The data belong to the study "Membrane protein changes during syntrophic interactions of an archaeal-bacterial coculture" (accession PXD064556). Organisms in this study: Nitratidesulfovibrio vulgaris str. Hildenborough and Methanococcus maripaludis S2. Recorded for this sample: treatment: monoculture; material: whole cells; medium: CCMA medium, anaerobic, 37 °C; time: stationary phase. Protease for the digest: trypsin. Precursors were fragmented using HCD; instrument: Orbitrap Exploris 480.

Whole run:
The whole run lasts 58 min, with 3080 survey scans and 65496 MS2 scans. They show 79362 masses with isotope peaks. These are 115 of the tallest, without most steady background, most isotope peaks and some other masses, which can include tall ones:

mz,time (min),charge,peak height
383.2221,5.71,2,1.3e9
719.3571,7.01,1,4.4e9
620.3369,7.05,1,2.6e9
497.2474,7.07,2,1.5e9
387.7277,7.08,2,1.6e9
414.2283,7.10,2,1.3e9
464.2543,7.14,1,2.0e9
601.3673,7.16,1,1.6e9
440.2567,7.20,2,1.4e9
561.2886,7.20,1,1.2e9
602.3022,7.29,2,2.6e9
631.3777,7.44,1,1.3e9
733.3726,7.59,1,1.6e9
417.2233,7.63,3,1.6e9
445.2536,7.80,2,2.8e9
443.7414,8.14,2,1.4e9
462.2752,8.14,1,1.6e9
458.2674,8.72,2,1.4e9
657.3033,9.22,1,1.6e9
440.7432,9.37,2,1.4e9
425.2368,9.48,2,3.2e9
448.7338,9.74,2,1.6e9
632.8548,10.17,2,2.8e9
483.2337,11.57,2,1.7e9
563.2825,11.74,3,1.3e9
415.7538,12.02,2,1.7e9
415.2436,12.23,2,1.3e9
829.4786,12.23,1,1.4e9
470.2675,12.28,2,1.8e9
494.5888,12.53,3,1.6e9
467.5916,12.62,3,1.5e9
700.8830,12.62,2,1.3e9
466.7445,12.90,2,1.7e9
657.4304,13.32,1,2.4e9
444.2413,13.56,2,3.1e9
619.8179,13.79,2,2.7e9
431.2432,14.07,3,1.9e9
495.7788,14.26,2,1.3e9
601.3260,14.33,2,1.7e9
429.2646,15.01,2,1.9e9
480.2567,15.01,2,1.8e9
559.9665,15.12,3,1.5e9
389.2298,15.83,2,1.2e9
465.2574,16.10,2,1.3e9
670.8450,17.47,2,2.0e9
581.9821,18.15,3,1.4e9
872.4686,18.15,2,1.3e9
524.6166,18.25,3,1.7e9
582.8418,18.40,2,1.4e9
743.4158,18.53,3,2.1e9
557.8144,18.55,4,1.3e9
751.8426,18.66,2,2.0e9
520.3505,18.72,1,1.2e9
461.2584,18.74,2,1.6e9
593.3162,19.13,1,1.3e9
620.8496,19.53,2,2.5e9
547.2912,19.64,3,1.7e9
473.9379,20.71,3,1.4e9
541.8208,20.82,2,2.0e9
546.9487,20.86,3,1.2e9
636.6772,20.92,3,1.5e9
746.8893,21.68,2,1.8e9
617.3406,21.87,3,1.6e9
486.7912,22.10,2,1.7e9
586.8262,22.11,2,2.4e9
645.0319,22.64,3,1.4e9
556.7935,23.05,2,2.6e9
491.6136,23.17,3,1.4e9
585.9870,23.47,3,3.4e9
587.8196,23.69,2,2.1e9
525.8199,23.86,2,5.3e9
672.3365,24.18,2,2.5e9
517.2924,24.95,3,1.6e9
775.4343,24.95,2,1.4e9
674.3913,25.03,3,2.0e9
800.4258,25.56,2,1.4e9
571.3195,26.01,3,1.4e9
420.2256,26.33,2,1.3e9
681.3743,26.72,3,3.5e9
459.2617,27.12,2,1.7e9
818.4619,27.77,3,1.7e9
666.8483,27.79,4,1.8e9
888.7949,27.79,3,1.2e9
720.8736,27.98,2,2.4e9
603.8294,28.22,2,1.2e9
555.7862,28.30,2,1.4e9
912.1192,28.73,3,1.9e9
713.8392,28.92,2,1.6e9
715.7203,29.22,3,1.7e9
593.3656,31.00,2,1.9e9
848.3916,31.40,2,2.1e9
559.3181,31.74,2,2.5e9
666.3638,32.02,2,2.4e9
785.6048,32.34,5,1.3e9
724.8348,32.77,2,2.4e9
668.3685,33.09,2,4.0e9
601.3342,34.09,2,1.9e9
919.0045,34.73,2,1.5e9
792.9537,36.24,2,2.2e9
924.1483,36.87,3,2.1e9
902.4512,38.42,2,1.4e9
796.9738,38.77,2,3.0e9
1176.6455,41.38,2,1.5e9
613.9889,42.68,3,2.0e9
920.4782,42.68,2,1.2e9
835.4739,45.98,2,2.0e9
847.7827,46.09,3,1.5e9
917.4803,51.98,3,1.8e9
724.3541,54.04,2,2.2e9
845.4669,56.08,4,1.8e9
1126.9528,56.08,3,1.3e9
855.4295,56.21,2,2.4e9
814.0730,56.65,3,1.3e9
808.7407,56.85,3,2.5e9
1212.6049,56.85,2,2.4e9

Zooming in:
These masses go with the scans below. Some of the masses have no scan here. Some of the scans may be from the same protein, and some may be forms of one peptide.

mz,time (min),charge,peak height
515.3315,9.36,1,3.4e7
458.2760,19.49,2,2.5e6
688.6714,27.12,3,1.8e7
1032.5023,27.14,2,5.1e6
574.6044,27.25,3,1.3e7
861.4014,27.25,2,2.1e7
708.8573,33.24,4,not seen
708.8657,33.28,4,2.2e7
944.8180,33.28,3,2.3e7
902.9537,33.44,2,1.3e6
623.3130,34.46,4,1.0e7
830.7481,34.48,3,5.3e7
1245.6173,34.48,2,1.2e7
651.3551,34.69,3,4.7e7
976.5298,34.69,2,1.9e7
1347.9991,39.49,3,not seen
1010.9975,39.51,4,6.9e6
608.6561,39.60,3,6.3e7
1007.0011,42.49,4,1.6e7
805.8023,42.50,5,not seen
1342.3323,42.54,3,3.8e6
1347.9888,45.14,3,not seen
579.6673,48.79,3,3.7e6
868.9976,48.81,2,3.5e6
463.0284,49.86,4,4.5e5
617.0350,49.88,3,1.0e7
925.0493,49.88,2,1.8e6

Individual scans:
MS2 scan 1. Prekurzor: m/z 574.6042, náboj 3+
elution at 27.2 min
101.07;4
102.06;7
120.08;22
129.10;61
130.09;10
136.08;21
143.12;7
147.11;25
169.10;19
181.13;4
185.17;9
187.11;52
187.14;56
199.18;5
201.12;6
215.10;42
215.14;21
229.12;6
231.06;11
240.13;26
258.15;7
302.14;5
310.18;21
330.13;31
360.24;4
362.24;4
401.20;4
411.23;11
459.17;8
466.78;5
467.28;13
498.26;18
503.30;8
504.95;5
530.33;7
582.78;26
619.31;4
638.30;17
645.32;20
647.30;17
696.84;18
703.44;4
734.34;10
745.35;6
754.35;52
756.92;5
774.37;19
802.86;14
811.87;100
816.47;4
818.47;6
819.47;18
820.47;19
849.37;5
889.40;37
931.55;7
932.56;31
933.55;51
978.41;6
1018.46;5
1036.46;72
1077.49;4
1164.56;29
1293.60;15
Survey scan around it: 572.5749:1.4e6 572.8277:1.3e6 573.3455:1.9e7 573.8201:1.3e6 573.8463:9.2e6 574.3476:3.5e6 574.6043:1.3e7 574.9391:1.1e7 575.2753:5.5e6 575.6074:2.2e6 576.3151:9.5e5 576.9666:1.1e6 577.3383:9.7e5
Ions assigned: 147.11 y1, 310.18 y2, 411.23 y3, 498.26 y4, 645.32 y5, 774.37 y6, 889.40 y7, 1036.46 y8, 1164.56 y9, 582.78 y9(2+), 1293.60 y10, 647.30 y10(2+), 696.84 y11(2+), 754.35 y12(2+), 811.87 y13(2+), 215.10 b2, 330.13 b3, 1077.49 b9, 129.10 y1-18, 130.09 y1-17, 638.30 y10-18(2+), 745.35 y12-18(2+), 802.86 y13-18(2+), 187.11 a2, 302.14 a3, 201.12 internal VE-28, 229.12 internal VE, 231.06 internal DD, 240.13 internal EK-18, 258.15 internal EK, 459.17 internal DDVE, 102.06 imm. E, 120.08 imm. F, 136.08 imm. Y
Proposed sequence: VDDVEKFDEFSTYK [high]
From: 2,3-bisphosphoglycerate-independent phosphoglycerate mutase (apgM, Q6LXB3)
Likely interfering peptide: TIIDEIVSKK [z=2] - 215.14 b2, 362.24 y3, 703.44 y6, 818.47 y7, 931.55 y8

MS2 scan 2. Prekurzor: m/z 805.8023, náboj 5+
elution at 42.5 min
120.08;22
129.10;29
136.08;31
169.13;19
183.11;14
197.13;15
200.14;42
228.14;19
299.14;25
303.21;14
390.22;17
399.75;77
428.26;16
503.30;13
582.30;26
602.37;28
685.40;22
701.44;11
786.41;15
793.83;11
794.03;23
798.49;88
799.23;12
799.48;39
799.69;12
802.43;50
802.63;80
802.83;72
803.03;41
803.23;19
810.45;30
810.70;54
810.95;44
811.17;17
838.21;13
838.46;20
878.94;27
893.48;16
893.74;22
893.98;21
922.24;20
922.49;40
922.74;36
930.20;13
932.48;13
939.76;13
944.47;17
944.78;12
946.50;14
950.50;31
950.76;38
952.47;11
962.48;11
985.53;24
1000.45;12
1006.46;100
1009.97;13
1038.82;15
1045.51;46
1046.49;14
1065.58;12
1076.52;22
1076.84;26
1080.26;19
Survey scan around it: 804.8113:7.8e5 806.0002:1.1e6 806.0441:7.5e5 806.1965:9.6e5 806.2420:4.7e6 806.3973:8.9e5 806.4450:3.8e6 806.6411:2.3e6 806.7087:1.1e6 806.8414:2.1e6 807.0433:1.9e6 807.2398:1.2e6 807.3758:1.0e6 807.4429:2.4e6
Ions assigned: 390.22 y3, 503.30 y4, 602.37 y5, 701.44 y6, 798.49 y7, 399.75 y7(2+), 228.14 b2, 786.41 b7, 1006.46 b27(3+), 1038.82 b28(3+), 1076.52 b29(3+), 129.10 y1-18, 200.14 a2, 120.08 imm. F, 136.08 imm. Y
Proposed sequence: NISKDEVYFVLSGDHSTPIEEMDHSADPLPVVLWGK [fairly high]
From: 2,3-bisphosphoglycerate-independent phosphoglycerate mutase (apgM, Q6LXB3)

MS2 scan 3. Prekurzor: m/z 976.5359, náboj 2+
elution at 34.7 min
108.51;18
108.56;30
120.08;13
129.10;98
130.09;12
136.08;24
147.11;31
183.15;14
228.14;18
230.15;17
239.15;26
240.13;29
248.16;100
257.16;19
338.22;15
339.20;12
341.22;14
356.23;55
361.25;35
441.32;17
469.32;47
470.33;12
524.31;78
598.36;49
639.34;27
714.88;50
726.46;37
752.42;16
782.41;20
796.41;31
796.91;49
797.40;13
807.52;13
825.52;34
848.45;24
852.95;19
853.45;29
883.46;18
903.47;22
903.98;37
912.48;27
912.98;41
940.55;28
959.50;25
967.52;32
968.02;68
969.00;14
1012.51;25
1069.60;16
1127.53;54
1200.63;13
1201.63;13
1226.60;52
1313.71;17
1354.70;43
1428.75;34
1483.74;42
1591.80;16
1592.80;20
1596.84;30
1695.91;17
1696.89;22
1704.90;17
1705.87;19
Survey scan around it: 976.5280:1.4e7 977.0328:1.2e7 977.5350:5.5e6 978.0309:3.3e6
Ions assigned: 147.11 y1, 248.16 y2, 361.25 y3, 524.31 y4, 639.34 y5, 752.42 y6, 883.46 y7, 1012.51 y8, 1127.53 y9, 1226.60 y10, 1354.70 y11, 1483.74 y12, 1596.84 y13, 848.45 y14(2+), 912.48 y15(2+), 257.16 b2, 356.23 b3, 469.32 b4, 598.36 b5, 726.46 b6, 825.52 b7, 940.55 b8, 1069.60 b9, 1200.63 b10, 1313.71 b11, 1428.75 b12, 714.88 b12(2+), 1591.80 b13, 796.41 b13(2+), 1704.90 b14, 852.95 b14(2+), 903.47 b15(2+), 129.10 y1-18, 130.09 y1-17, 230.15 y2-18, 903.98 y15-17(2+), 239.15 b2-18, 240.13 b2-17, 338.22 b3-18, 339.20 b3-17, 807.52 b7-18, 441.32 a4, 967.52 prec-18(2+), 968.02 prec-17(2+), 228.14 internal QV, 341.22 internal QVI, 136.08 imm. Y, 796.91 b13(2+) isotope, 853.45 b14(2+) isotope, 912.98 y15(2+) isotope, 1201.63 b10 isotope, 1592.80 b13 isotope
Proposed sequence: KQVIEKVDEMLDYITK [fairly high]
From: 2,3-bisphosphoglycerate-independent phosphoglycerate mutase (apgM, Q6LXB3)

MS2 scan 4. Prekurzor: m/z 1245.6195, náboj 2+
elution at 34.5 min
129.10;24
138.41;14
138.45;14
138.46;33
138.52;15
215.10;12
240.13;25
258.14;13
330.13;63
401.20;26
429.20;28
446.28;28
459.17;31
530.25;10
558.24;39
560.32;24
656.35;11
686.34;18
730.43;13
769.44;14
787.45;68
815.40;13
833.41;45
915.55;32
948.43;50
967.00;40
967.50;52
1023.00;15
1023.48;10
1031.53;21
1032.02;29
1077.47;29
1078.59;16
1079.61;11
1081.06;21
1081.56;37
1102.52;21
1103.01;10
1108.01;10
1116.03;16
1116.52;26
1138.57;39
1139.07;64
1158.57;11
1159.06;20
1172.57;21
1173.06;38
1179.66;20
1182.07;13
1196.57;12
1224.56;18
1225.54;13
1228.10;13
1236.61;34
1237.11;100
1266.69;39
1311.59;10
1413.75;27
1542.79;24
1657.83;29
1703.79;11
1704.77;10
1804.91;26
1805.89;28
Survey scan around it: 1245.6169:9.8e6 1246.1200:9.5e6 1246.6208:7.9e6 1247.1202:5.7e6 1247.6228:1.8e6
Compared with scan 1, the neutral mass is about 768.43 Da heavier. Recurring here: scan 1's b2, b3 and b9. Shifted by that mass: scan 1's y1 to 915.55 (y8 here), y3 to 1179.66 (y10 here), y4 to 1266.69 (y11 here), y5 to 1413.75 (y12 here), y6 to 1542.79 (y13 here).
Ions assigned: 446.28 y3, 560.32 y4, 730.43 y6, 787.45 y7, 915.55 y8, 1179.66 y10, 1266.69 y11, 1413.75 y12, 1542.79 y13, 1657.83 y14, 1804.91 y15, 967.00 y16(2+), 1031.53 y17(2+), 1081.06 y18(2+), 1138.57 y19(2+), 215.10 b2, 330.13 b3, 429.20 b4, 558.24 b5, 686.34 b6, 833.41 b7, 948.43 b8, 1077.47 b9, 1224.56 b10, 1311.59 b11, 1703.79 b14, 1116.03 b19(2+), 1172.57 b20(2+), 129.10 y1-18, 1023.00 y17-17(2+), 815.40 b7-18, 401.20 a4, 530.25 a5, 1236.61 prec-18(2+), 1237.11 prec-17(2+), 240.13 internal EK-18, 258.14 internal EK, 459.17 internal DDVE, 967.50 y16(2+) isotope, 1032.02 y17(2+) isotope, 1081.56 y18(2+) isotope, 1139.07 y19(2+) isotope, 1173.06 b20(2+) isotope
Proposed sequence: VDDVEKFDEFSTYKGGLNWIK [high]
From: 2,3-bisphosphoglycerate-independent phosphoglycerate mutase (apgM, Q6LXB3)

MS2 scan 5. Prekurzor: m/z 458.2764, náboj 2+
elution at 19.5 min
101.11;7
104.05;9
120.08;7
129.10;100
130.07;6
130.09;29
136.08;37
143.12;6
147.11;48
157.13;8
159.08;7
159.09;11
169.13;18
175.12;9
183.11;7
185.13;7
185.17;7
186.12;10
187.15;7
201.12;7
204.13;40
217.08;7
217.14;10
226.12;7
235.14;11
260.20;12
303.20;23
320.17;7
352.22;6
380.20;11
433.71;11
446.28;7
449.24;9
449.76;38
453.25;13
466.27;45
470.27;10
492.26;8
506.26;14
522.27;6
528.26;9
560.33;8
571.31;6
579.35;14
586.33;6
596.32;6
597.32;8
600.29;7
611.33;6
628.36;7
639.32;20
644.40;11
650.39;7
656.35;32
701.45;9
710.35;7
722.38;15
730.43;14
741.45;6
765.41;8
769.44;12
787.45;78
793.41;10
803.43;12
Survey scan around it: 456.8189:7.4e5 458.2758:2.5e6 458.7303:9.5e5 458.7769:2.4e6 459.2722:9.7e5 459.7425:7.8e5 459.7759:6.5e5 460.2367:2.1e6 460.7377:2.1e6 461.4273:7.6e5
Compared with scan 4, this peptide measures about 1574.69 Da lighter. The peaks in common include scan 4's y3, y4, y6 and y7.
Ions assigned: 147.11 y1, 260.20 y2, 446.28 y3, 560.33 y4, 730.43 y6, 787.45 y7, 186.12 b2, 470.27 b5, 656.35 b6, 769.44 b7, 129.10 y1-18, 130.09 y1-17, 226.12 b3-17, 453.25 b5-17, 639.32 b6-17, 320.17 b6-17(2+), 101.11 a1, 628.36 a6, 449.76 prec-17(2+), 159.09 imm. W
Proposed sequence: KGGLNWIK [high]
From: 2,3-bisphosphoglycerate-independent phosphoglycerate mutase (apgM, Q6LXB3)

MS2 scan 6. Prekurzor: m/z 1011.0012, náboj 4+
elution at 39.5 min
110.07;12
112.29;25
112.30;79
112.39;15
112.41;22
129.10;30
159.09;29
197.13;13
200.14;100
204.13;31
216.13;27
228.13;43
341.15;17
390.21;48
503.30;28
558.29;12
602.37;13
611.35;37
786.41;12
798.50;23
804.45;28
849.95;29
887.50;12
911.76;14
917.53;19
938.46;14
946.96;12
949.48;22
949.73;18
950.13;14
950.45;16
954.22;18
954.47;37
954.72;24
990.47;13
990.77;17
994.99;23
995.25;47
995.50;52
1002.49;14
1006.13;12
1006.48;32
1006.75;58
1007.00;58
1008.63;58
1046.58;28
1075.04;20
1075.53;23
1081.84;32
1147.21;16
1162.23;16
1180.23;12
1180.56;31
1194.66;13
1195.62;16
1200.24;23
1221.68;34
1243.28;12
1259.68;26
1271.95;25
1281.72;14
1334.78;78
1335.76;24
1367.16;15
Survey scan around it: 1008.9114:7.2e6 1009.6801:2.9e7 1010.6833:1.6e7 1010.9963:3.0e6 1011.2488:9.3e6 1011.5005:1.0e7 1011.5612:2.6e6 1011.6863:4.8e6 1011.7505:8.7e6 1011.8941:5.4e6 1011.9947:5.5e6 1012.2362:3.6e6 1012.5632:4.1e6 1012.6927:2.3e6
Relative to scan 2, this peptide measures about 16.00 Da heavier. Shared peaks include that scan's b2, b7, y3, y4, y5 and y7. Shifted by that mass, divided by the ion's charge: that scan's b29(3+) to 1081.84.
Ions assigned: 204.13 y2, 390.21 y3, 503.30 y4, 602.37 y5, 798.50 y7, 1008.63 y9, 1281.72 y12, 1075.04 y19(2+), 1367.16 y25(2+), 911.76 y25(3+), 1200.24 y32(3+), 1271.95 y34(3+), 954.22 y34(4+), 228.13 b2, 558.29 b5, 786.41 b7, 949.48 b8, 1195.62 b10, 946.96 b17(2+), 995.50 b18(2+), 1081.84 b29(3+), 1147.21 b31(3+), 1180.23 b32(3+), 129.10 y1-18, 938.46 b17-17(2+), 200.14 a2, 994.99 prec-64(4+), 1006.48 prec-18(4+), 1006.75 prec-17(4+), 197.13 internal PV, 216.13 internal SK, 110.07 imm. H, 159.09 imm. W, 954.47 y34(4+) isotope, 954.72 y34(4+) 2nd isotope, 995.25 prec-64(4+) isotope, 1007.00 prec-17(4+) isotope, 1180.56 b32(3+) isotope
Proposed sequence: NISKDEVYFVLSGDHSTPIEEM(ox)DHSADPLPVVLWGK [fairly high]
From: 2,3-bisphosphoglycerate-independent phosphoglycerate mutase (apgM, Q6LXB3)

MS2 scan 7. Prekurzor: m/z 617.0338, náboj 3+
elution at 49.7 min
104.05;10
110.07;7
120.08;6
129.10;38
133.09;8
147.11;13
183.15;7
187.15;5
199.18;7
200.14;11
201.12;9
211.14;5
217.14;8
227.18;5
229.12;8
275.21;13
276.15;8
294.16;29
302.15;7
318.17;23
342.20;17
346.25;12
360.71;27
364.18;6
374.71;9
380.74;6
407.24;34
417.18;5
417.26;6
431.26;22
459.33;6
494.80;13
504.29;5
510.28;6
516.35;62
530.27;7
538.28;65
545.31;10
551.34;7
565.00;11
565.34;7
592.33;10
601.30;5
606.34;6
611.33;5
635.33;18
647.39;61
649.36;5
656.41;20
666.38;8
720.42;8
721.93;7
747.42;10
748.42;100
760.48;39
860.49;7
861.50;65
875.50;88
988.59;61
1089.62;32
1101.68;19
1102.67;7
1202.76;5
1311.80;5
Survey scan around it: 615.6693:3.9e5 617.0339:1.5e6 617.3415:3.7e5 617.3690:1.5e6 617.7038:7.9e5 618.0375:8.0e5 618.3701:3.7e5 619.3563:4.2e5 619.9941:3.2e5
Ions assigned: 147.11 y1, 275.21 y2, 346.25 y3, 459.33 y4, 516.35 y5, 647.39 y6, 760.48 y7, 380.74 y7(2+), 875.50 y8, 988.59 y9, 494.80 y9(2+), 1101.68 y10, 551.34 y10(2+), 1311.80 y12, 656.41 y12(2+), 721.93 y13(2+), 565.00 y15(3+), 294.16 b3, 407.24 b4, 538.28 b5, 635.33 b6, 318.17 b6(2+), 748.42 b7, 374.71 b7(2+), 861.50 b8, 431.26 b8(2+), 1089.62 b10, 545.31 b10(2+), 276.15 b3-18, 129.10 a2, 720.42 a7, 183.15 internal PI-28, 199.18 internal IL-28, 200.14 internal AK, 201.12 internal LD-28, 211.14 internal PI, 227.18 internal IL, 229.12 internal LD, 302.15 internal LMG, 342.20 internal LLD, 104.05 imm. M, 110.07 imm. H
Proposed sequence: GVHIMPILLDLMGLAKK [high]
From: 2,3-bisphosphoglycerate-independent phosphoglycerate mutase (apgM, Q6LXB3)

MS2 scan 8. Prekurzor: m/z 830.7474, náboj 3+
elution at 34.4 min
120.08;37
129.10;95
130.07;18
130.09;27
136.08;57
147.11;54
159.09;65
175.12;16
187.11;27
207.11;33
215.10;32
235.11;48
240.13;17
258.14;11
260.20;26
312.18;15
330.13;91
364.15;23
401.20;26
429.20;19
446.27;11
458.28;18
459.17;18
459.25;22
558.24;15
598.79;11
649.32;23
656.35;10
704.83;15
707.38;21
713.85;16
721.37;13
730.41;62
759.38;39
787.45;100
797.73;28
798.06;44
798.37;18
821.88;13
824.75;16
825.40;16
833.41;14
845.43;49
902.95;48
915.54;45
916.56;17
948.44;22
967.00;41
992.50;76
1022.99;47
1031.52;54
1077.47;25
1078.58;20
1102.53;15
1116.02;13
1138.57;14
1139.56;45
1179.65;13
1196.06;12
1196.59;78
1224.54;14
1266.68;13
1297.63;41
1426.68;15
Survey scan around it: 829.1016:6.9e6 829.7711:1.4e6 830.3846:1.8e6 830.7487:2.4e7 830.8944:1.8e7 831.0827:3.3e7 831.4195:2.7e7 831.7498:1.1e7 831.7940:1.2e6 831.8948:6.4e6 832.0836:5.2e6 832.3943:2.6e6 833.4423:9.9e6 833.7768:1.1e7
The same neutral mass as scan 4, at another charge and at about the same time. The peaks in common include that scan's y3, y7, y8, y10, y11, y16(2+), y17(2+) and y19(2+).
Ions assigned: 147.11 y1, 260.20 y2, 446.27 y3, 787.45 y7, 915.54 y8, 458.28 y8(2+), 1179.65 y10, 1266.68 y11, 707.38 y12(2+), 902.95 y15(2+), 967.00 y16(2+), 1031.52 y17(2+), 1138.57 y19(2+), 759.38 y19(3+), 797.73 y20(3+), 215.10 b2, 330.13 b3, 429.20 b4, 558.24 b5, 833.41 b7, 948.44 b8, 1077.47 b9, 1224.54 b10, 1022.99 b18(2+), 1116.02 b19(2+), 129.10 y1-18, 130.09 y1-17, 187.11 a2, 401.20 a4, 824.75 prec-18(3+), 240.13 internal EK-18, 258.14 internal EK, 459.17 internal DDVE, 120.08 imm. F, 136.08 imm. Y, 159.09 imm. W, 798.06 y20(3+) isotope
Proposed sequence: VDDVEKFDEFSTYKGGLNWIK [high]
From: 2,3-bisphosphoglycerate-independent phosphoglycerate mutase (apgM, Q6LXB3)
Likely interfering peptide: YAETGFFDGTIFHR [z=2] - 175.12 y1, 235.11 b2, 312.18 y2, 364.15 b3, 459.25 y3, 845.43 y7, 992.50 y8, 1139.56 y9, 1196.59 y10, 1297.63 y11, 1426.68 y12

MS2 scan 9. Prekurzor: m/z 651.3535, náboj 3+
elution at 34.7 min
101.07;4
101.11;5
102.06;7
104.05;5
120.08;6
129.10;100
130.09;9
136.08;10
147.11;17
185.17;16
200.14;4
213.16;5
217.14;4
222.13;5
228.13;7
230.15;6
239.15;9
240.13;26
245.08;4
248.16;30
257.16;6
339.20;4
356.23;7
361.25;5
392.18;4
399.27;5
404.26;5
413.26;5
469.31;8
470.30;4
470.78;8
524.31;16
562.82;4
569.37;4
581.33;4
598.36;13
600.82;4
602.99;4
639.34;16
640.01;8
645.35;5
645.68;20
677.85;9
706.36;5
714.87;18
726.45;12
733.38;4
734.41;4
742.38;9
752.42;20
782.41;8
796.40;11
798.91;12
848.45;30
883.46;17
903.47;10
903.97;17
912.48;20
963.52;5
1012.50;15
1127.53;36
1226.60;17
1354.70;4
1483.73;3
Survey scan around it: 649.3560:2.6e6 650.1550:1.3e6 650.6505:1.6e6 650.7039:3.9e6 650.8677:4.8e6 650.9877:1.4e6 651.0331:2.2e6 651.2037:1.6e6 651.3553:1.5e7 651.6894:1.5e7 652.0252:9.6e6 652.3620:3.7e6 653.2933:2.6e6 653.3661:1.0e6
The same neutral mass as scan 3, in a different charge state and at about the same time. Shared peaks include that scan's y7, y8, y9, y10, y11, y12, y14(2+) and y15(2+).
Ions assigned: 147.11 y1, 248.16 y2, 361.25 y3, 524.31 y4, 639.34 y5, 752.42 y6, 883.46 y7, 1012.50 y8, 1127.53 y9, 1226.60 y10, 1354.70 y11, 677.85 y11(2+), 1483.73 y12, 742.38 y12(2+), 798.91 y13(2+), 848.45 y14(2+), 912.48 y15(2+), 257.16 b2, 356.23 b3, 469.31 b4, 598.36 b5, 726.45 b6, 413.26 b7(2+), 470.78 b8(2+), 600.82 b10(2+), 714.87 b12(2+), 796.40 b13(2+), 903.47 b15(2+), 129.10 y1-18, 130.09 y1-17, 230.15 y2-18, 734.41 y6-18, 903.97 y15-17(2+), 239.15 b2-18, 240.13 b2-17, 339.20 b3-17, 581.33 b5-17, 404.26 b7-18(2+), 706.36 b12-17(2+), 101.11 a1, 645.35 prec-18(3+), 645.68 prec-17(3+), 185.17 internal VI-28, 200.14 internal QV-28, 213.16 internal VI, 228.13 internal QV, 245.08 internal DE, 392.18 internal LDY, 470.30 internal VIEK, 101.07 imm. Q, 102.06 imm. E, 104.05 imm. M, 136.08 imm. Y
Proposed sequence: KQVIEKVDEMLDYITK [high]
From: 2,3-bisphosphoglycerate-independent phosphoglycerate mutase (apgM, Q6LXB3)

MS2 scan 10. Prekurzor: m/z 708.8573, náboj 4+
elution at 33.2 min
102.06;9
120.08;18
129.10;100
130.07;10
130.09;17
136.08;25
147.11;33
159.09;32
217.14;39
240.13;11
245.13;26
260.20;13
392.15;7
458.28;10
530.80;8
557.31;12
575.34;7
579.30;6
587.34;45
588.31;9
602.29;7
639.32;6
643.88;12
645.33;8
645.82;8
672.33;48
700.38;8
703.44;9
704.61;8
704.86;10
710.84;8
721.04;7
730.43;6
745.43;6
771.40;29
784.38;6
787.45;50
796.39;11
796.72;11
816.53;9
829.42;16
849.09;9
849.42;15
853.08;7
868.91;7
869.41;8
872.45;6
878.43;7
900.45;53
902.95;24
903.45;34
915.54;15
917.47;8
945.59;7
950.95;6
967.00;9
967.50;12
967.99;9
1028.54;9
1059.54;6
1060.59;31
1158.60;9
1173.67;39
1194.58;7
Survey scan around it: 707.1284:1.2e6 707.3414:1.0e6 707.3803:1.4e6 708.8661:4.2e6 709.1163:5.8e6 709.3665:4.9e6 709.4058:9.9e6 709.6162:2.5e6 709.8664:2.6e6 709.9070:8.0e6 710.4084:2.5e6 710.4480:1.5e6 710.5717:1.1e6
Relative to scan 4, the neutral mass is about 342.18 Da heavier. Recurring here: that scan's y6, y7, y8 and y16(2+).
Ions assigned: 147.11 y1, 260.20 y2, 730.43 y6, 787.45 y7, 915.54 y8, 458.28 y8(2+), 829.42 y14(2+), 902.95 y15(2+), 967.00 y16(2+), 721.04 y18(3+), 557.31 b5, 672.33 b6, 771.40 b7, 900.45 b8, 1028.54 b9, 588.31 b10(2+), 645.82 b11(2+), 796.39 b21(3+), 129.10 y1-18, 130.09 y1-17, 579.30 b10-18(2+), 868.91 b15-18(2+), 869.41 b15-17(2+), 950.95 b16-17(2+), 872.45 a8, 704.61 prec-17(4+), 392.15 internal FDE, 102.06 imm. E, 120.08 imm. F, 136.08 imm. Y, 159.09 imm. W, 704.86 prec-17(4+) isotope, 903.45 y15(2+) isotope, 967.50 y16(2+) isotope
Proposed sequence: SVRVDDVEKFDEFSTYKGGLNWIK [fairly high]
From: 2,3-bisphosphoglycerate-independent phosphoglycerate mutase (apgM, Q6LXB3)
Likely interfering peptide: MIIDELKSEVLK [z=2] - 245.13 b2, 575.34 y5, 602.29 b5, 703.44 y6, 1059.54 b9, 1060.59 y9, 1173.67 y10

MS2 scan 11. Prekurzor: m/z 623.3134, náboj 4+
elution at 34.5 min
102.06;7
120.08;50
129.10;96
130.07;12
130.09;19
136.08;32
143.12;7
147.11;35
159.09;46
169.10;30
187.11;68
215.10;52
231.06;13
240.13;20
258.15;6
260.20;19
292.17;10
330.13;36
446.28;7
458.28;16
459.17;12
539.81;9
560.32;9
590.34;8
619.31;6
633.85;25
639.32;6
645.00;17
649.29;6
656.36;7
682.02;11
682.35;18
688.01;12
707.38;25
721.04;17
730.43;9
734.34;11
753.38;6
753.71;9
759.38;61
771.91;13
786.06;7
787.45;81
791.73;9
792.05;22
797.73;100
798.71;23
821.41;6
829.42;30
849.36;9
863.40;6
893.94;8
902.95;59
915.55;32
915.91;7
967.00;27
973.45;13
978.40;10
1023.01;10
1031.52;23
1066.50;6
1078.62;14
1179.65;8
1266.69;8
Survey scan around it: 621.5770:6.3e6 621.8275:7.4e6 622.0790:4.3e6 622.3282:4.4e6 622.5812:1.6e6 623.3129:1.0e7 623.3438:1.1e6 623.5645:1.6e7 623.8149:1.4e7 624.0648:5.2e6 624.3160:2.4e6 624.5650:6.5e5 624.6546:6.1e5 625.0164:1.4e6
Same neutral mass as scan 4, in a different charge state and at about the same time. Shared peaks include that scan's y4, y6, y7, y8, y10, y11, y16(2+) and y17(2+).
Ions assigned: 147.11 y1, 260.20 y2, 446.28 y3, 560.32 y4, 730.43 y6, 787.45 y7, 915.55 y8, 458.28 y8(2+), 539.81 y9(2+), 1179.65 y10, 590.34 y10(2+), 1266.69 y11, 633.85 y11(2+), 707.38 y12(2+), 771.91 y13(2+), 829.42 y14(2+), 902.95 y15(2+), 967.00 y16(2+), 645.00 y16(3+), 1031.52 y17(2+), 688.01 y17(3+), 721.04 y18(3+), 759.38 y19(3+), 797.73 y20(3+), 215.10 b2, 330.13 b3, 129.10 y1-18, 130.09 y1-17, 893.94 y15-18(2+), 1023.01 y17-17(2+), 187.11 a2, 231.06 internal DD, 240.13 internal EK-18, 258.15 internal EK, 292.17 internal YK, 459.17 internal DDVE, 102.06 imm. E, 120.08 imm. F, 136.08 imm. Y, 159.09 imm. W
Proposed sequence: VDDVEKFDEFSTYKGGLNWIK [high]
From: 2,3-bisphosphoglycerate-independent phosphoglycerate mutase (apgM, Q6LXB3)

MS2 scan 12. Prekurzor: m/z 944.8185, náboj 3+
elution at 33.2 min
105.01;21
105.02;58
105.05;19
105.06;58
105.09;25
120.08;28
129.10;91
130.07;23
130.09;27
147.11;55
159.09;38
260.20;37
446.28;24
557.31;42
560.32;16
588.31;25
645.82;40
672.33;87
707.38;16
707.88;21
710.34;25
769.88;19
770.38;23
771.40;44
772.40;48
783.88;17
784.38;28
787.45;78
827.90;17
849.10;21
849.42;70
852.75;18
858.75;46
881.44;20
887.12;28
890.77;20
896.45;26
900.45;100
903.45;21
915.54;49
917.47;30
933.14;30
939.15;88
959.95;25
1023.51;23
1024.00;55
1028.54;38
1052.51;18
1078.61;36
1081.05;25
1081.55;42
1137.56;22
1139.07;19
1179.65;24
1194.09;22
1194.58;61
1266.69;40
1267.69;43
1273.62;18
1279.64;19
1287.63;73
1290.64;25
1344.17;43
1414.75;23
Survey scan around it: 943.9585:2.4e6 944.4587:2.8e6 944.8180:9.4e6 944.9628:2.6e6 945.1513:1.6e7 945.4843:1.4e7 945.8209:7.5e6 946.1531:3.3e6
Same neutral mass as scan 10, in a different charge state and at about the same time. The peaks in common include scan 10's b8, b9, b10(2+), b11(2+), y1, y2, y7 and y8.
Ions assigned: 147.11 y1, 260.20 y2, 446.28 y3, 560.32 y4, 787.45 y7, 915.54 y8, 1078.61 y9, 1179.65 y10, 1266.69 y11, 707.38 y12(2+), 1081.05 y18(2+), 557.31 b5, 672.33 b6, 771.40 b7, 900.45 b8, 1028.54 b9, 588.31 b10(2+), 1290.64 b11, 645.82 b11(2+), 710.34 b12(2+), 783.88 b13(2+), 1023.51 b17(2+), 1194.09 b21(2+), 129.10 y1-18, 130.09 y1-17, 1273.62 b11-17, 939.15 prec-17(3+), 120.08 imm. F, 159.09 imm. W, 707.88 y12(2+) isotope, 784.38 b13(2+) isotope, 1024.00 b17(2+) isotope, 1081.55 y18(2+) isotope, 1194.58 b21(2+) isotope, 1267.69 y11 isotope
Proposed sequence: SVRVDDVEKFDEFSTYKGGLNWIK [high]
From: 2,3-bisphosphoglycerate-independent phosphoglycerate mutase (apgM, Q6LXB3)

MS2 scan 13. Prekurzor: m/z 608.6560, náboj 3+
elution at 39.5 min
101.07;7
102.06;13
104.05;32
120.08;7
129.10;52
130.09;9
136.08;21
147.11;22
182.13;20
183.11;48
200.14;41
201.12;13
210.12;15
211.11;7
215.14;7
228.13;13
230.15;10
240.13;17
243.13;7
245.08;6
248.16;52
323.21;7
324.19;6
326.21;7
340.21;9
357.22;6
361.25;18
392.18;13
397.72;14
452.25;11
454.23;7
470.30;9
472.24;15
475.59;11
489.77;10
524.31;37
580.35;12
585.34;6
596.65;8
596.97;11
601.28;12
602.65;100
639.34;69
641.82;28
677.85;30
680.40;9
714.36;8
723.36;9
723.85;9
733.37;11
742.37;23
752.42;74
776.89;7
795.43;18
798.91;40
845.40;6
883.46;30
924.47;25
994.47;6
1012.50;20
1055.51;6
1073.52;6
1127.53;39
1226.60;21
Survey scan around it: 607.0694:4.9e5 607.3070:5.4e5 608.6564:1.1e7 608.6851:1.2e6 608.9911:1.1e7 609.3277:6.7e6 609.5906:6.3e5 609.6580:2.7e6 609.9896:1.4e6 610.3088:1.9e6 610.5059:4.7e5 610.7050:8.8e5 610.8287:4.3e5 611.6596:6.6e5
Relative to scan 9, the neutral mass is about 128.09 Da lighter. Shared peaks include that scan's y6, y7, y8, y9, y10, y11(2+), y12(2+) and y13(2+). Shifted by that mass: scan 9's b3 to 228.13 (b2 here).
Ions assigned: 147.11 y1, 248.16 y2, 361.25 y3, 524.31 y4, 639.34 y5, 752.42 y6, 883.46 y7, 1012.50 y8, 1127.53 y9, 1226.60 y10, 677.85 y11(2+), 742.37 y12(2+), 798.91 y13(2+), 228.13 b2, 129.10 y1-18, 130.09 y1-17, 230.15 y2-18, 733.37 y12-18(2+), 210.12 b2-18, 211.11 b2-17, 323.21 b3-18, 324.19 b3-17, 580.35 b5-18, 680.40 b6-17, 340.21 b6-18(2+), 795.43 b7-17, 397.72 b7-18(2+), 924.47 b8-17, 1055.51 b9-17, 641.82 b11-18(2+), 723.36 b12-18(2+), 723.85 b12-17(2+), 101.07 a1, 200.14 a2, 602.65 prec-18(3+), 215.14 internal IT, 243.13 internal IE, 245.08 internal DE, 357.22 internal EKV, 392.18 internal LDY, 472.24 internal EKVD, 102.06 imm. E, 104.05 imm. M, 136.08 imm. Y
Proposed sequence: QVIEKVDEMLDYITK [high]
From: 2,3-bisphosphoglycerate-independent phosphoglycerate mutase (apgM, Q6LXB3)

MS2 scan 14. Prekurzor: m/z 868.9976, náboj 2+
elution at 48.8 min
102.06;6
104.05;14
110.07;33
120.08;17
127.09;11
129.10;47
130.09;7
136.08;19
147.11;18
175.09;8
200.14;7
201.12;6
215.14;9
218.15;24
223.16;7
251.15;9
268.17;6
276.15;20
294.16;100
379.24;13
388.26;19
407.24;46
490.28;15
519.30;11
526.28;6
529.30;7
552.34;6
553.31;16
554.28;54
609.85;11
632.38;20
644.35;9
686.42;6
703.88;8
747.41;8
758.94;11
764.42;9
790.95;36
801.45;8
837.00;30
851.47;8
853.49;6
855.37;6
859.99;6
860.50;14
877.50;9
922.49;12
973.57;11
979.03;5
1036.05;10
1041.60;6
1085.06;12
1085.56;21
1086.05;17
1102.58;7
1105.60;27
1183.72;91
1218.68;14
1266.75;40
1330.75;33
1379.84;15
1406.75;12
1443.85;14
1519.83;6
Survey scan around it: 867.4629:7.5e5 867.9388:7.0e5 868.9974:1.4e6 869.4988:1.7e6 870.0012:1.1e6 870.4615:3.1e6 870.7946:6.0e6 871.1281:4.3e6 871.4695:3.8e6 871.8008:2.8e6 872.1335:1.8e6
Relative to scan 7, this peptide measures about 112.10 Da lighter. The peaks in common include scan 7's b3, b4 and y1.
Ions assigned: 147.11 y1, 218.15 y2, 388.26 y4, 519.30 y5, 632.38 y6, 747.41 y7, 860.50 y8, 973.57 y9, 1183.72 y11, 1330.75 y12, 1443.85 y13, 790.95 y14(2+), 294.16 b3, 407.24 b4, 554.28 b5, 764.42 b7, 877.50 b8, 1105.60 b10, 553.31 b10(2+), 1218.68 b11, 609.85 b11(2+), 1406.75 b13, 703.88 b13(2+), 1519.83 b14, 130.09 y1-17, 200.14 y2-18, 201.12 y2-17, 1266.75 y12-64, 1379.84 y13-64, 276.15 b3-18, 490.28 b5-64, 129.10 a2, 379.24 a4, 837.00 prec-64(2+), 859.99 prec-18(2+), 223.16 internal HI-28, 251.15 internal HI, 552.34 internal PILLD, 104.05 imm. M, 110.07 imm. H
Proposed sequence: GVHIM(ox)PILLDLMGLAK [high]
From: 2,3-bisphosphoglycerate-independent phosphoglycerate mutase (apgM, Q6LXB3)

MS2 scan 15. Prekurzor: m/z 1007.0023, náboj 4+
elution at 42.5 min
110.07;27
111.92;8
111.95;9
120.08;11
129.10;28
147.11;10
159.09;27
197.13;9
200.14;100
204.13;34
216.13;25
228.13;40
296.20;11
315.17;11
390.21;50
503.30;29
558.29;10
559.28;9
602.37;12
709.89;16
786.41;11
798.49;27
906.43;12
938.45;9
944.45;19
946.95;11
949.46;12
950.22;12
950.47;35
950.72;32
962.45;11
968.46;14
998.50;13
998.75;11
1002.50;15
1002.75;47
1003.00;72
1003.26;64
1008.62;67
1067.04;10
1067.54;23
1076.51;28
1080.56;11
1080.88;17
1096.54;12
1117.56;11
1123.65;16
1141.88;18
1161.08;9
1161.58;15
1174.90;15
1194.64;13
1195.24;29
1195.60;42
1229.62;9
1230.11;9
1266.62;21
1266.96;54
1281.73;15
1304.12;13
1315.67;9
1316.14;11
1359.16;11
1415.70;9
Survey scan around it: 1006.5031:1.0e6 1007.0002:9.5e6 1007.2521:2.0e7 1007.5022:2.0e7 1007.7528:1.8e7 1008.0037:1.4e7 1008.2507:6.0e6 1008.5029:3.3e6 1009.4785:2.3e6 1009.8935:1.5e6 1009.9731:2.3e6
The same neutral mass as scan 2, at another charge and at about the same time. Shared peaks include that scan's b2, b7, b29(3+), y3, y4, y5 and y7.
Ions assigned: 147.11 y1, 204.13 y2, 390.21 y3, 503.30 y4, 602.37 y5, 798.49 y7, 1008.62 y9, 1123.65 y10, 1281.73 y12, 709.89 y13(2+), 1067.04 y19(2+), 1117.56 y20(2+), 1161.08 y21(2+), 1229.62 y22(2+), 1359.16 y25(2+), 906.43 y25(3+), 1415.70 y26(2+), 1266.62 y34(3+), 950.22 y34(4+), 228.13 b2, 315.17 b3, 558.29 b5, 786.41 b7, 949.46 b8, 1096.54 b9, 1195.60 b10, 946.95 b17(2+), 1304.12 b23(2+), 1076.51 b29(3+), 1141.88 b31(3+), 1174.90 b32(3+), 129.10 y1-18, 938.45 b17-17(2+), 200.14 a2, 1002.50 prec-18(4+), 1002.75 prec-17(4+), 197.13 internal PV, 216.13 internal SK, 296.20 internal PVV, 110.07 imm. H, 120.08 imm. F, 159.09 imm. W, 950.47 y34(4+) isotope, 950.72 y34(4+) 2nd isotope, 1003.00 prec-17(4+) isotope, 1003.26 prec-17(4+) 2nd isotope, 1067.54 y19(2+) isotope, 1161.58 y21(2+) isotope, 1266.96 y34(3+) isotope
Proposed sequence: NISKDEVYFVLSGDHSTPIEEMDHSADPLPVVLWGK [high]
From: 2,3-bisphosphoglycerate-independent phosphoglycerate mutase (apgM, Q6LXB3)

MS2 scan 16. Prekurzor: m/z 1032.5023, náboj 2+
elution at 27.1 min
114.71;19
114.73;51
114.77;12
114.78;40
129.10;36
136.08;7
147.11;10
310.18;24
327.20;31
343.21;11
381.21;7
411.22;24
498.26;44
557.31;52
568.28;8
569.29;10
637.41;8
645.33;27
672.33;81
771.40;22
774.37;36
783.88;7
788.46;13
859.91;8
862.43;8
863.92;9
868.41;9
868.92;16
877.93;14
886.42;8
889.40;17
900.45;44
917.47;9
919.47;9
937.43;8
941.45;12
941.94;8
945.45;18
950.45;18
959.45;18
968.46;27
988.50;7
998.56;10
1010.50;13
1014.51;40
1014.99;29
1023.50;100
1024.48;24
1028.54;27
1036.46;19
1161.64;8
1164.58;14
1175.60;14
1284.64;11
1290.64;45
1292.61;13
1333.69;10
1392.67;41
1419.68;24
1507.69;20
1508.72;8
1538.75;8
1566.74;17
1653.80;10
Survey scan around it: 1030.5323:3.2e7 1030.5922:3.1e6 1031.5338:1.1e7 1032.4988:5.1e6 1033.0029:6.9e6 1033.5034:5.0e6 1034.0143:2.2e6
Against scan 1, this peptide measures about 342.20 Da heavier. The peaks in common include scan 1's y1, y2, y3, y4, y5, y6, y7 and y8. Moved by the same mass: scan 1's b2 to 557.31 (b5 here), b3 to 672.33 (b6 here), b9 to 1419.68 (b12 here).
Ions assigned: 147.11 y1, 310.18 y2, 411.22 y3, 498.26 y4, 645.33 y5, 774.37 y6, 889.40 y7, 1036.46 y8, 1392.67 y11, 1507.69 y12, 343.21 b3, 557.31 b5, 672.33 b6, 771.40 b7, 900.45 b8, 1028.54 b9, 1175.60 b10, 1290.64 b11, 1419.68 b12, 1566.74 b13, 783.88 b13(2+), 1653.80 b14, 877.93 b15(2+), 959.45 b16(2+), 129.10 y1-18, 868.92 b15-18(2+), 950.45 b16-18(2+), 1538.75 a13, 1023.50 prec-18(2+), 136.08 imm. Y
Proposed sequence: SVRVDDVEKFDEFSTYK [high]
From: 2,3-bisphosphoglycerate-independent phosphoglycerate mutase (apgM, Q6LXB3)

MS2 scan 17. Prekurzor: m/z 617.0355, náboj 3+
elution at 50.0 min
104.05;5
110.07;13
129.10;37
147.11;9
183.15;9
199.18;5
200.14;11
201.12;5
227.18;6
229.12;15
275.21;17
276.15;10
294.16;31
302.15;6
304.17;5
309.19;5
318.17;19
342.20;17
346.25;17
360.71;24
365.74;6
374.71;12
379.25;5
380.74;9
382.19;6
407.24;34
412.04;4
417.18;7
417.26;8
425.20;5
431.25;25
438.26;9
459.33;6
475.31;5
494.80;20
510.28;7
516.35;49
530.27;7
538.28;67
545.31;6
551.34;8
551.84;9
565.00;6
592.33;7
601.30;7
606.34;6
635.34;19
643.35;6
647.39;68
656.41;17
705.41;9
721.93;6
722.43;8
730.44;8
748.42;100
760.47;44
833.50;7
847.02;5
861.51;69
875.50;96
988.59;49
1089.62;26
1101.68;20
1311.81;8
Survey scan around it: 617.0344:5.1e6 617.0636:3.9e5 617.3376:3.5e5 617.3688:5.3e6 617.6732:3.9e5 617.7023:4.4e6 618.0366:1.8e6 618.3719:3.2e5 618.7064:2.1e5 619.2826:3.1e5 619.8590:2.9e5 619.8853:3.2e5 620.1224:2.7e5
Same precursor as scan 7 and at about the same time. Recurring here: scan 7's y9, y9(2+), y10, y10(2+), y12, y12(2+), y13(2+) and y15(3+).
Ions assigned: 147.11 y1, 275.21 y2, 346.25 y3, 459.33 y4, 516.35 y5, 647.39 y6, 760.47 y7, 380.74 y7(2+), 875.50 y8, 438.26 y8(2+), 988.59 y9, 494.80 y9(2+), 1101.68 y10, 551.34 y10(2+), 1311.81 y12, 656.41 y12(2+), 721.93 y13(2+), 565.00 y15(3+), 294.16 b3, 407.24 b4, 538.28 b5, 635.34 b6, 318.17 b6(2+), 748.42 b7, 374.71 b7(2+), 861.51 b8, 431.25 b8(2+), 1089.62 b10, 545.31 b10(2+), 276.15 b3-18, 129.10 a2, 379.25 a4, 199.18 internal IL-28, 200.14 internal AK, 201.12 internal LD-28, 227.18 internal IL, 229.12 internal LD, 302.15 internal LMG, 342.20 internal LLD, 382.19 internal HIM, 417.18 internal DLMG, 104.05 imm. M, 110.07 imm. H, 551.84 y10(2+) isotope, 722.43 y13(2+) isotope
Proposed sequence: GVHIMPILLDLMGLAKK [high]
From: 2,3-bisphosphoglycerate-independent phosphoglycerate mutase (apgM, Q6LXB3)

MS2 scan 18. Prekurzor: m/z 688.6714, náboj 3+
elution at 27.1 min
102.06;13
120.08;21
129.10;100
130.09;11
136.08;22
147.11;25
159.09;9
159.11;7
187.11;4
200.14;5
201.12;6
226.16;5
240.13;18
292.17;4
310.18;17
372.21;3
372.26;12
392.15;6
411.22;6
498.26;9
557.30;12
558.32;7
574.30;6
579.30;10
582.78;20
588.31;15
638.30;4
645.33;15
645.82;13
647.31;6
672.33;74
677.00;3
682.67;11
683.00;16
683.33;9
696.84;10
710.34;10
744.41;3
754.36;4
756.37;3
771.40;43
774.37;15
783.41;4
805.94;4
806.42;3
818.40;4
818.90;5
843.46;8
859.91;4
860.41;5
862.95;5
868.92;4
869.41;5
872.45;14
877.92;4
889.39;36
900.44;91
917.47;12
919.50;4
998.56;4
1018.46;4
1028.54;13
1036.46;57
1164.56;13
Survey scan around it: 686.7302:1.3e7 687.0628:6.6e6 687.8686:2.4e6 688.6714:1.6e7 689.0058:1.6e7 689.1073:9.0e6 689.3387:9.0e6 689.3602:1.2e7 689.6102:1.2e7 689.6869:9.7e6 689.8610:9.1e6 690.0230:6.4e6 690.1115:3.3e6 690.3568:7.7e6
The same neutral mass as scan 16, in a different charge state and at about the same time. Shared peaks include scan 16's y1, y2, y3, y4, y5, y6, y7 and y8.
Ions assigned: 147.11 y1, 310.18 y2, 411.22 y3, 498.26 y4, 645.33 y5, 774.37 y6, 889.39 y7, 1036.46 y8, 1164.56 y9, 582.78 y9(2+), 647.31 y10(2+), 696.84 y11(2+), 754.36 y12(2+), 187.11 b2, 557.30 b5, 672.33 b6, 771.40 b7, 900.44 b8, 1028.54 b9, 588.31 b10(2+), 645.82 b11(2+), 710.34 b12(2+), 877.92 b15(2+), 129.10 y1-18, 130.09 y1-17, 292.17 y2-18, 1018.46 y8-18, 638.30 y10-18(2+), 579.30 b10-18(2+), 869.41 b15-17(2+), 159.11 a2, 872.45 a8, 682.67 prec-18(3+), 683.00 prec-17(3+), 392.15 internal FDE, 102.06 imm. E, 120.08 imm. F, 136.08 imm. Y
Proposed sequence: SVRVDDVEKFDEFSTYK [high]
From: 2,3-bisphosphoglycerate-independent phosphoglycerate mutase (apgM, Q6LXB3)

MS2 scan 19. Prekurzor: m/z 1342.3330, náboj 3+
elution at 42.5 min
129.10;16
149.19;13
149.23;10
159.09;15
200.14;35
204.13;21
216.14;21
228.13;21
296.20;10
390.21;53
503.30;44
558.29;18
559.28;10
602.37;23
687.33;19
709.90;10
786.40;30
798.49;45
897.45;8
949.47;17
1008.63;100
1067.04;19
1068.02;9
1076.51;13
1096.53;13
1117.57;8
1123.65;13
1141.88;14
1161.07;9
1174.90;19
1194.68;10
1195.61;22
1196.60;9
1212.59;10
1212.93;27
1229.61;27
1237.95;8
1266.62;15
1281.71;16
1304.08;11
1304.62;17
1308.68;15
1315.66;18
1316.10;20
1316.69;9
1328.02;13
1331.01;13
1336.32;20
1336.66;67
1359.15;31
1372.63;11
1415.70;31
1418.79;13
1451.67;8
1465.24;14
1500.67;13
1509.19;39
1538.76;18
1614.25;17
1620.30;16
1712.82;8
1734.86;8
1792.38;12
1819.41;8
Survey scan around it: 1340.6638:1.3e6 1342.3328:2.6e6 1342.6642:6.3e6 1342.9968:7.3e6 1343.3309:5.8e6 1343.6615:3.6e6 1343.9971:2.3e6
Same neutral mass as scan 2, at another charge and at about the same time. Shared peaks include that scan's b2, b7, y3, y4, y5 and y7.
Ions assigned: 204.13 y2, 390.21 y3, 503.30 y4, 602.37 y5, 798.49 y7, 1008.63 y9, 1123.65 y10, 1194.68 y11, 1281.71 y12, 1418.79 y13, 709.90 y13(2+), 897.45 y16(2+), 1067.04 y19(2+), 1117.57 y20(2+), 1161.07 y21(2+), 1229.61 y22(2+), 1359.15 y25(2+), 1415.70 y26(2+), 1465.24 y27(2+), 1538.76 y28(2+), 1620.30 y29(2+), 1266.62 y34(3+), 228.13 b2, 558.29 b5, 687.33 b6, 786.40 b7, 949.47 b8, 1096.53 b9, 1195.61 b10, 1308.68 b11, 1372.63 b24(2+), 1451.67 b26(2+), 1509.19 b27(2+), 1614.25 b29(2+), 129.10 y1-18, 1500.67 b27-17(2+), 200.14 a2, 1336.32 prec-18(3+), 1336.66 prec-17(3+), 216.14 internal SK, 296.20 internal PVV, 159.09 imm. W
Proposed sequence: NISKDEVYFVLSGDHSTPIEEMDHSADPLPVVLWGK [high]
From: 2,3-bisphosphoglycerate-independent phosphoglycerate mutase (apgM, Q6LXB3)

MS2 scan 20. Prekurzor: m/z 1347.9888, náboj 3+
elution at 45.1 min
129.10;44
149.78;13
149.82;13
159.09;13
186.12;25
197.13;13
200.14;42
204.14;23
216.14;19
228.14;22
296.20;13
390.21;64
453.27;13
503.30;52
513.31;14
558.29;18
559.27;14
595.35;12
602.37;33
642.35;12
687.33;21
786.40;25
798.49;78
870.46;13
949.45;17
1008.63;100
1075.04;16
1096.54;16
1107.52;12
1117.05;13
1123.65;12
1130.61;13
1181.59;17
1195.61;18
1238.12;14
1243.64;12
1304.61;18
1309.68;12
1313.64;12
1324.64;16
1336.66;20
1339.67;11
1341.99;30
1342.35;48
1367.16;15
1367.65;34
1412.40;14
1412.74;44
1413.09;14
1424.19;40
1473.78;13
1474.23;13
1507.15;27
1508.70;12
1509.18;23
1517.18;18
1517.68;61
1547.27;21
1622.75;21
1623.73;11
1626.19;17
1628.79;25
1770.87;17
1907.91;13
Ions assigned: 204.14 y2, 390.21 y3, 503.30 y4, 602.37 y5, 798.49 y7, 1008.63 y9, 1123.65 y10, 1075.04 y19(2+), 1367.16 y25(2+), 228.14 b2, 558.29 b5, 687.33 b6, 786.40 b7, 1096.54 b9, 1195.61 b10, 1517.18 b27(2+), 129.10 y1-18, 186.12 y2-18, 1117.05 y20-17(2+), 200.14 a2, 1341.99 prec-17(3+), 197.13 internal PV, 216.14 internal SK, 296.20 internal PVV, 159.09 imm. W, 1367.65 y25(2+) isotope, 1517.68 b27(2+) isotope
Proposed sequence: NISKDEVYFVLSGDHSTPIEEM(ox)DHSADPLPVVLWGK as its M+1 isotope [low]; or NISKDEVYFVLSGDHSTPIEEMDH(ox)SADPLPVVLWGK as its M+1 isotope [very low]; or NISKDEVYFVLSGDHSTP(ox)IEEMDHSADPLPVVLWGK as its M+1 isotope [very low]
Positional isomers that this scan does not fully resolve.
From: 2,3-bisphosphoglycerate-independent phosphoglycerate mutase (apgM, Q6LXB3)

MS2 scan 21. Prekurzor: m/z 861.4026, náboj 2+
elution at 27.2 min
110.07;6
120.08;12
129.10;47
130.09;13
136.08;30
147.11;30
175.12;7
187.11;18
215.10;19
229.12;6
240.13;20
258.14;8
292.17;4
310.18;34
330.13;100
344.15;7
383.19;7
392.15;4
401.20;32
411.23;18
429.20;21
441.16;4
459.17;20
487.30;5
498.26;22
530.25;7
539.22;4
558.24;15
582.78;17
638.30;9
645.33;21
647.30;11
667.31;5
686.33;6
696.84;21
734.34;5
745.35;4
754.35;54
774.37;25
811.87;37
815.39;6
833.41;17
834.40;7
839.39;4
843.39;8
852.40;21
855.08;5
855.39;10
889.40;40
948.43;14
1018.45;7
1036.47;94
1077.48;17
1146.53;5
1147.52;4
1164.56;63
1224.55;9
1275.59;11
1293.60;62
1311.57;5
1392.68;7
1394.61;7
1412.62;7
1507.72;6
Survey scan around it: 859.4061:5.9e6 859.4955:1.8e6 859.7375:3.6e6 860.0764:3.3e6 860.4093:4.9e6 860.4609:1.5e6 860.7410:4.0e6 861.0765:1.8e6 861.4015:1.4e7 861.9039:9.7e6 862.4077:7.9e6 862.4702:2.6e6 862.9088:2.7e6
Same neutral mass as scan 1, in a different charge state and at about the same time. Shared peaks include scan 1's y8, y9, y9(2+), y10, y10(2+), y11(2+), y12(2+) and y13(2+).
Ions assigned: 147.11 y1, 310.18 y2, 411.23 y3, 498.26 y4, 645.33 y5, 774.37 y6, 889.40 y7, 1036.47 y8, 1164.56 y9, 582.78 y9(2+), 1293.60 y10, 647.30 y10(2+), 1392.68 y11, 696.84 y11(2+), 754.35 y12(2+), 811.87 y13(2+), 215.10 b2, 330.13 b3, 429.20 b4, 558.24 b5, 686.33 b6, 833.41 b7, 948.43 b8, 1077.48 b9, 1224.55 b10, 1311.57 b11, 1412.62 b12, 129.10 y1-18, 130.09 y1-17, 292.17 y2-18, 1018.45 y8-18, 1275.59 y10-18, 638.30 y10-18(2+), 745.35 y12-18(2+), 815.39 b7-18, 1394.61 b12-18, 187.11 a2, 401.20 a4, 530.25 a5, 852.40 prec-18(2+), 229.12 internal VE, 240.13 internal EK-18, 258.14 internal EK, 344.15 internal DVE, 392.15 internal FDE, 459.17 internal DDVE, 539.22 internal FDEF, 120.08 imm. F, 136.08 imm. Y
Proposed sequence: VDDVEKFDEFSTYK [high]
From: 2,3-bisphosphoglycerate-independent phosphoglycerate mutase (apgM, Q6LXB3)

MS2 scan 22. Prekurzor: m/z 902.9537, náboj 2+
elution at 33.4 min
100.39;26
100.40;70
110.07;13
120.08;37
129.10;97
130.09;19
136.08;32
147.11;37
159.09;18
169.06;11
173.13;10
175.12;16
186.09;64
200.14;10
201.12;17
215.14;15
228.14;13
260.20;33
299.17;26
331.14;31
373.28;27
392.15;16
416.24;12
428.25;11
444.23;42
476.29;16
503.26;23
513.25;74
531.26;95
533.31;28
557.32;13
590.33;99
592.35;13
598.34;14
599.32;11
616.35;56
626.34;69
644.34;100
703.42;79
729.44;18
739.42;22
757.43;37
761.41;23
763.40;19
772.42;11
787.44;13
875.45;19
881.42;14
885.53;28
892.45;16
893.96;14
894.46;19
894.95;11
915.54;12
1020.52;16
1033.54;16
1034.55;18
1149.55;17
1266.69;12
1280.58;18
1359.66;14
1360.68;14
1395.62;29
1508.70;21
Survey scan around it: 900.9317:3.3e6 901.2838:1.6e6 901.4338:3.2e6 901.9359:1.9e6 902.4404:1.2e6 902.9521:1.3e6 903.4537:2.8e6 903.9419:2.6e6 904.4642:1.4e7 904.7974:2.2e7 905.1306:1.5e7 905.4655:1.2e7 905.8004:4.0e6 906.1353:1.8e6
Against scan 8, this peptide measures about 685.33 Da lighter. The peaks in common include scan 8's y1, y2, y7, y8 and y11. Shifted by that mass: scan 8's b9 to 392.15 (b3 here).
Ions assigned: 147.11 y1, 260.20 y2, 787.44 y7, 915.54 y8, 590.33 y10(2+), 1266.69 y11, 392.15 b3, 129.10 y1-18, 130.09 y1-17, 763.40 y13-17(2+), 120.08 imm. F, 136.08 imm. Y, 159.09 imm. W
Proposed sequence: FDEFSTYKGGLNWIK [high]
From: 2,3-bisphosphoglycerate-independent phosphoglycerate mutase (apgM, Q6LXB3)
Likely interfering peptide: GQILDMEQEGDMSIIK [z=2] - 186.09 b2, 299.17 b3, 373.28 y3, 1149.55 y10, 1280.58 y11, 1395.62 y12, 1508.70 y13

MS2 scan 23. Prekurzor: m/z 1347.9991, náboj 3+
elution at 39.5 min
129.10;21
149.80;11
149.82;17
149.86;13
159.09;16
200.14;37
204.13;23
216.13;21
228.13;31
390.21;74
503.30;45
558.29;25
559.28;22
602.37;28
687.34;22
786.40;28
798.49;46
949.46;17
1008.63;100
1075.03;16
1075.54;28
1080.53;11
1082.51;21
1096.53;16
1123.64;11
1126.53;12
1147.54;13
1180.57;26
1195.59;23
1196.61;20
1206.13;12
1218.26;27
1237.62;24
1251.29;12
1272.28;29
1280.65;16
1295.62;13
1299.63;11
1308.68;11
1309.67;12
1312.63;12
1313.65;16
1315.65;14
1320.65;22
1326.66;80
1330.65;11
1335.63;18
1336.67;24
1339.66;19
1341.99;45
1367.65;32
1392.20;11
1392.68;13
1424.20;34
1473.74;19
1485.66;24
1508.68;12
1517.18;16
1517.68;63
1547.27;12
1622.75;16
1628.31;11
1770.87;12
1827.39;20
Ions assigned: 204.13 y2, 390.21 y3, 503.30 y4, 602.37 y5, 798.49 y7, 1008.63 y9, 1123.64 y10, 1075.03 y19(2+), 1237.62 y22(2+), 1628.31 y29(2+), 228.13 b2, 558.29 b5, 687.34 b6, 786.40 b7, 949.46 b8, 1096.53 b9, 1195.59 b10, 1308.68 b11, 1517.18 b27(2+), 129.10 y1-18, 1508.68 b27-17(2+), 200.14 a2, 1341.99 prec-17(3+), 216.13 internal SK, 159.09 imm. W, 1309.67 b11 isotope, 1517.68 b27(2+) isotope
Proposed sequence: NISKDEVYFVLSGDHSTPIEEM(ox)DHSADPLPVVLWGK as its M+1 isotope [low]; or NISKDEVYFVLSGDHSTPIEEMDH(ox)SADPLPVVLWGK as its M+1 isotope [very low]; or NISKDEVYFVLSGDHSTP(ox)IEEMDHSADPLPVVLWGK as its M+1 isotope [very low]
Positional isomers that this scan does not fully resolve.
From: 2,3-bisphosphoglycerate-independent phosphoglycerate mutase (apgM, Q6LXB3)

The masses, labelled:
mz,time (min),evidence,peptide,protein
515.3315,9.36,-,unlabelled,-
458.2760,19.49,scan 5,KGGLNWIK,apgM
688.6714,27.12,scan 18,SVRVDDVEKFDEFSTYK,apgM
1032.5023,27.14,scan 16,SVRVDDVEKFDEFSTYK,apgM
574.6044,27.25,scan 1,VDDVEKFDEFSTYK,apgM
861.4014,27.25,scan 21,VDDVEKFDEFSTYK,apgM
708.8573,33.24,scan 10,SVRVDDVEKFDEFSTYKGGLNWIK,apgM
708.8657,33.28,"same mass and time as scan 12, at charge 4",SVRVDDVEKFDEFSTYKGGLNWIK,apgM
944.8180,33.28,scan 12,SVRVDDVEKFDEFSTYKGGLNWIK,apgM
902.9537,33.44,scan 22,FDEFSTYKGGLNWIK,apgM
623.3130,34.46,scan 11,VDDVEKFDEFSTYKGGLNWIK,apgM
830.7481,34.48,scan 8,VDDVEKFDEFSTYKGGLNWIK,apgM
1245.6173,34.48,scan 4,VDDVEKFDEFSTYKGGLNWIK,apgM
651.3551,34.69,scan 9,KQVIEKVDEMLDYITK,apgM
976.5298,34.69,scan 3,KQVIEKVDEMLDYITK,apgM
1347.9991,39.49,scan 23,NISKDEVYFVLSGDHSTPIEEM(ox)DHSADPLPVVLWGK as its M+1 isotope (site uncertain),apgM
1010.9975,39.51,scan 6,NISKDEVYFVLSGDHSTPIEEM(ox)DHSADPLPVVLWGK,apgM
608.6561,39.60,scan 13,QVIEKVDEMLDYITK,apgM
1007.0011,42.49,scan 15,NISKDEVYFVLSGDHSTPIEEMDHSADPLPVVLWGK,apgM
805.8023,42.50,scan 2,NISKDEVYFVLSGDHSTPIEEMDHSADPLPVVLWGK,apgM
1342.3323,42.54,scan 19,NISKDEVYFVLSGDHSTPIEEMDHSADPLPVVLWGK,apgM
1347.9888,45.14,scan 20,NISKDEVYFVLSGDHSTPIEEM(ox)DHSADPLPVVLWGK as its M+1 isotope (site uncertain),apgM
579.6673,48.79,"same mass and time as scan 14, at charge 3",GVHIM(ox)PILLDLMGLAK,apgM
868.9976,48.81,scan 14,GVHIM(ox)PILLDLMGLAK,apgM
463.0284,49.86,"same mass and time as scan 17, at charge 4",GVHIMPILLDLMGLAKK,apgM
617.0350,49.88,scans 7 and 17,GVHIMPILLDLMGLAKK,apgM
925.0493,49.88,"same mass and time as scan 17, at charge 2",GVHIMPILLDLMGLAKK,apgM

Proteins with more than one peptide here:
- Scans 1, 2, 3, 4, 5, 6, 7, 8, 9, 10, 11, 12, 13, 14, 15, 16, 17, 18, 19, 20, 21, 22 and 23: 11 peptides of 2,3-bisphosphoglycerate-independent phosphoglycerate mutase (apgM, Q6LXB3). These scans cover residues 311-403 of its 406 residues.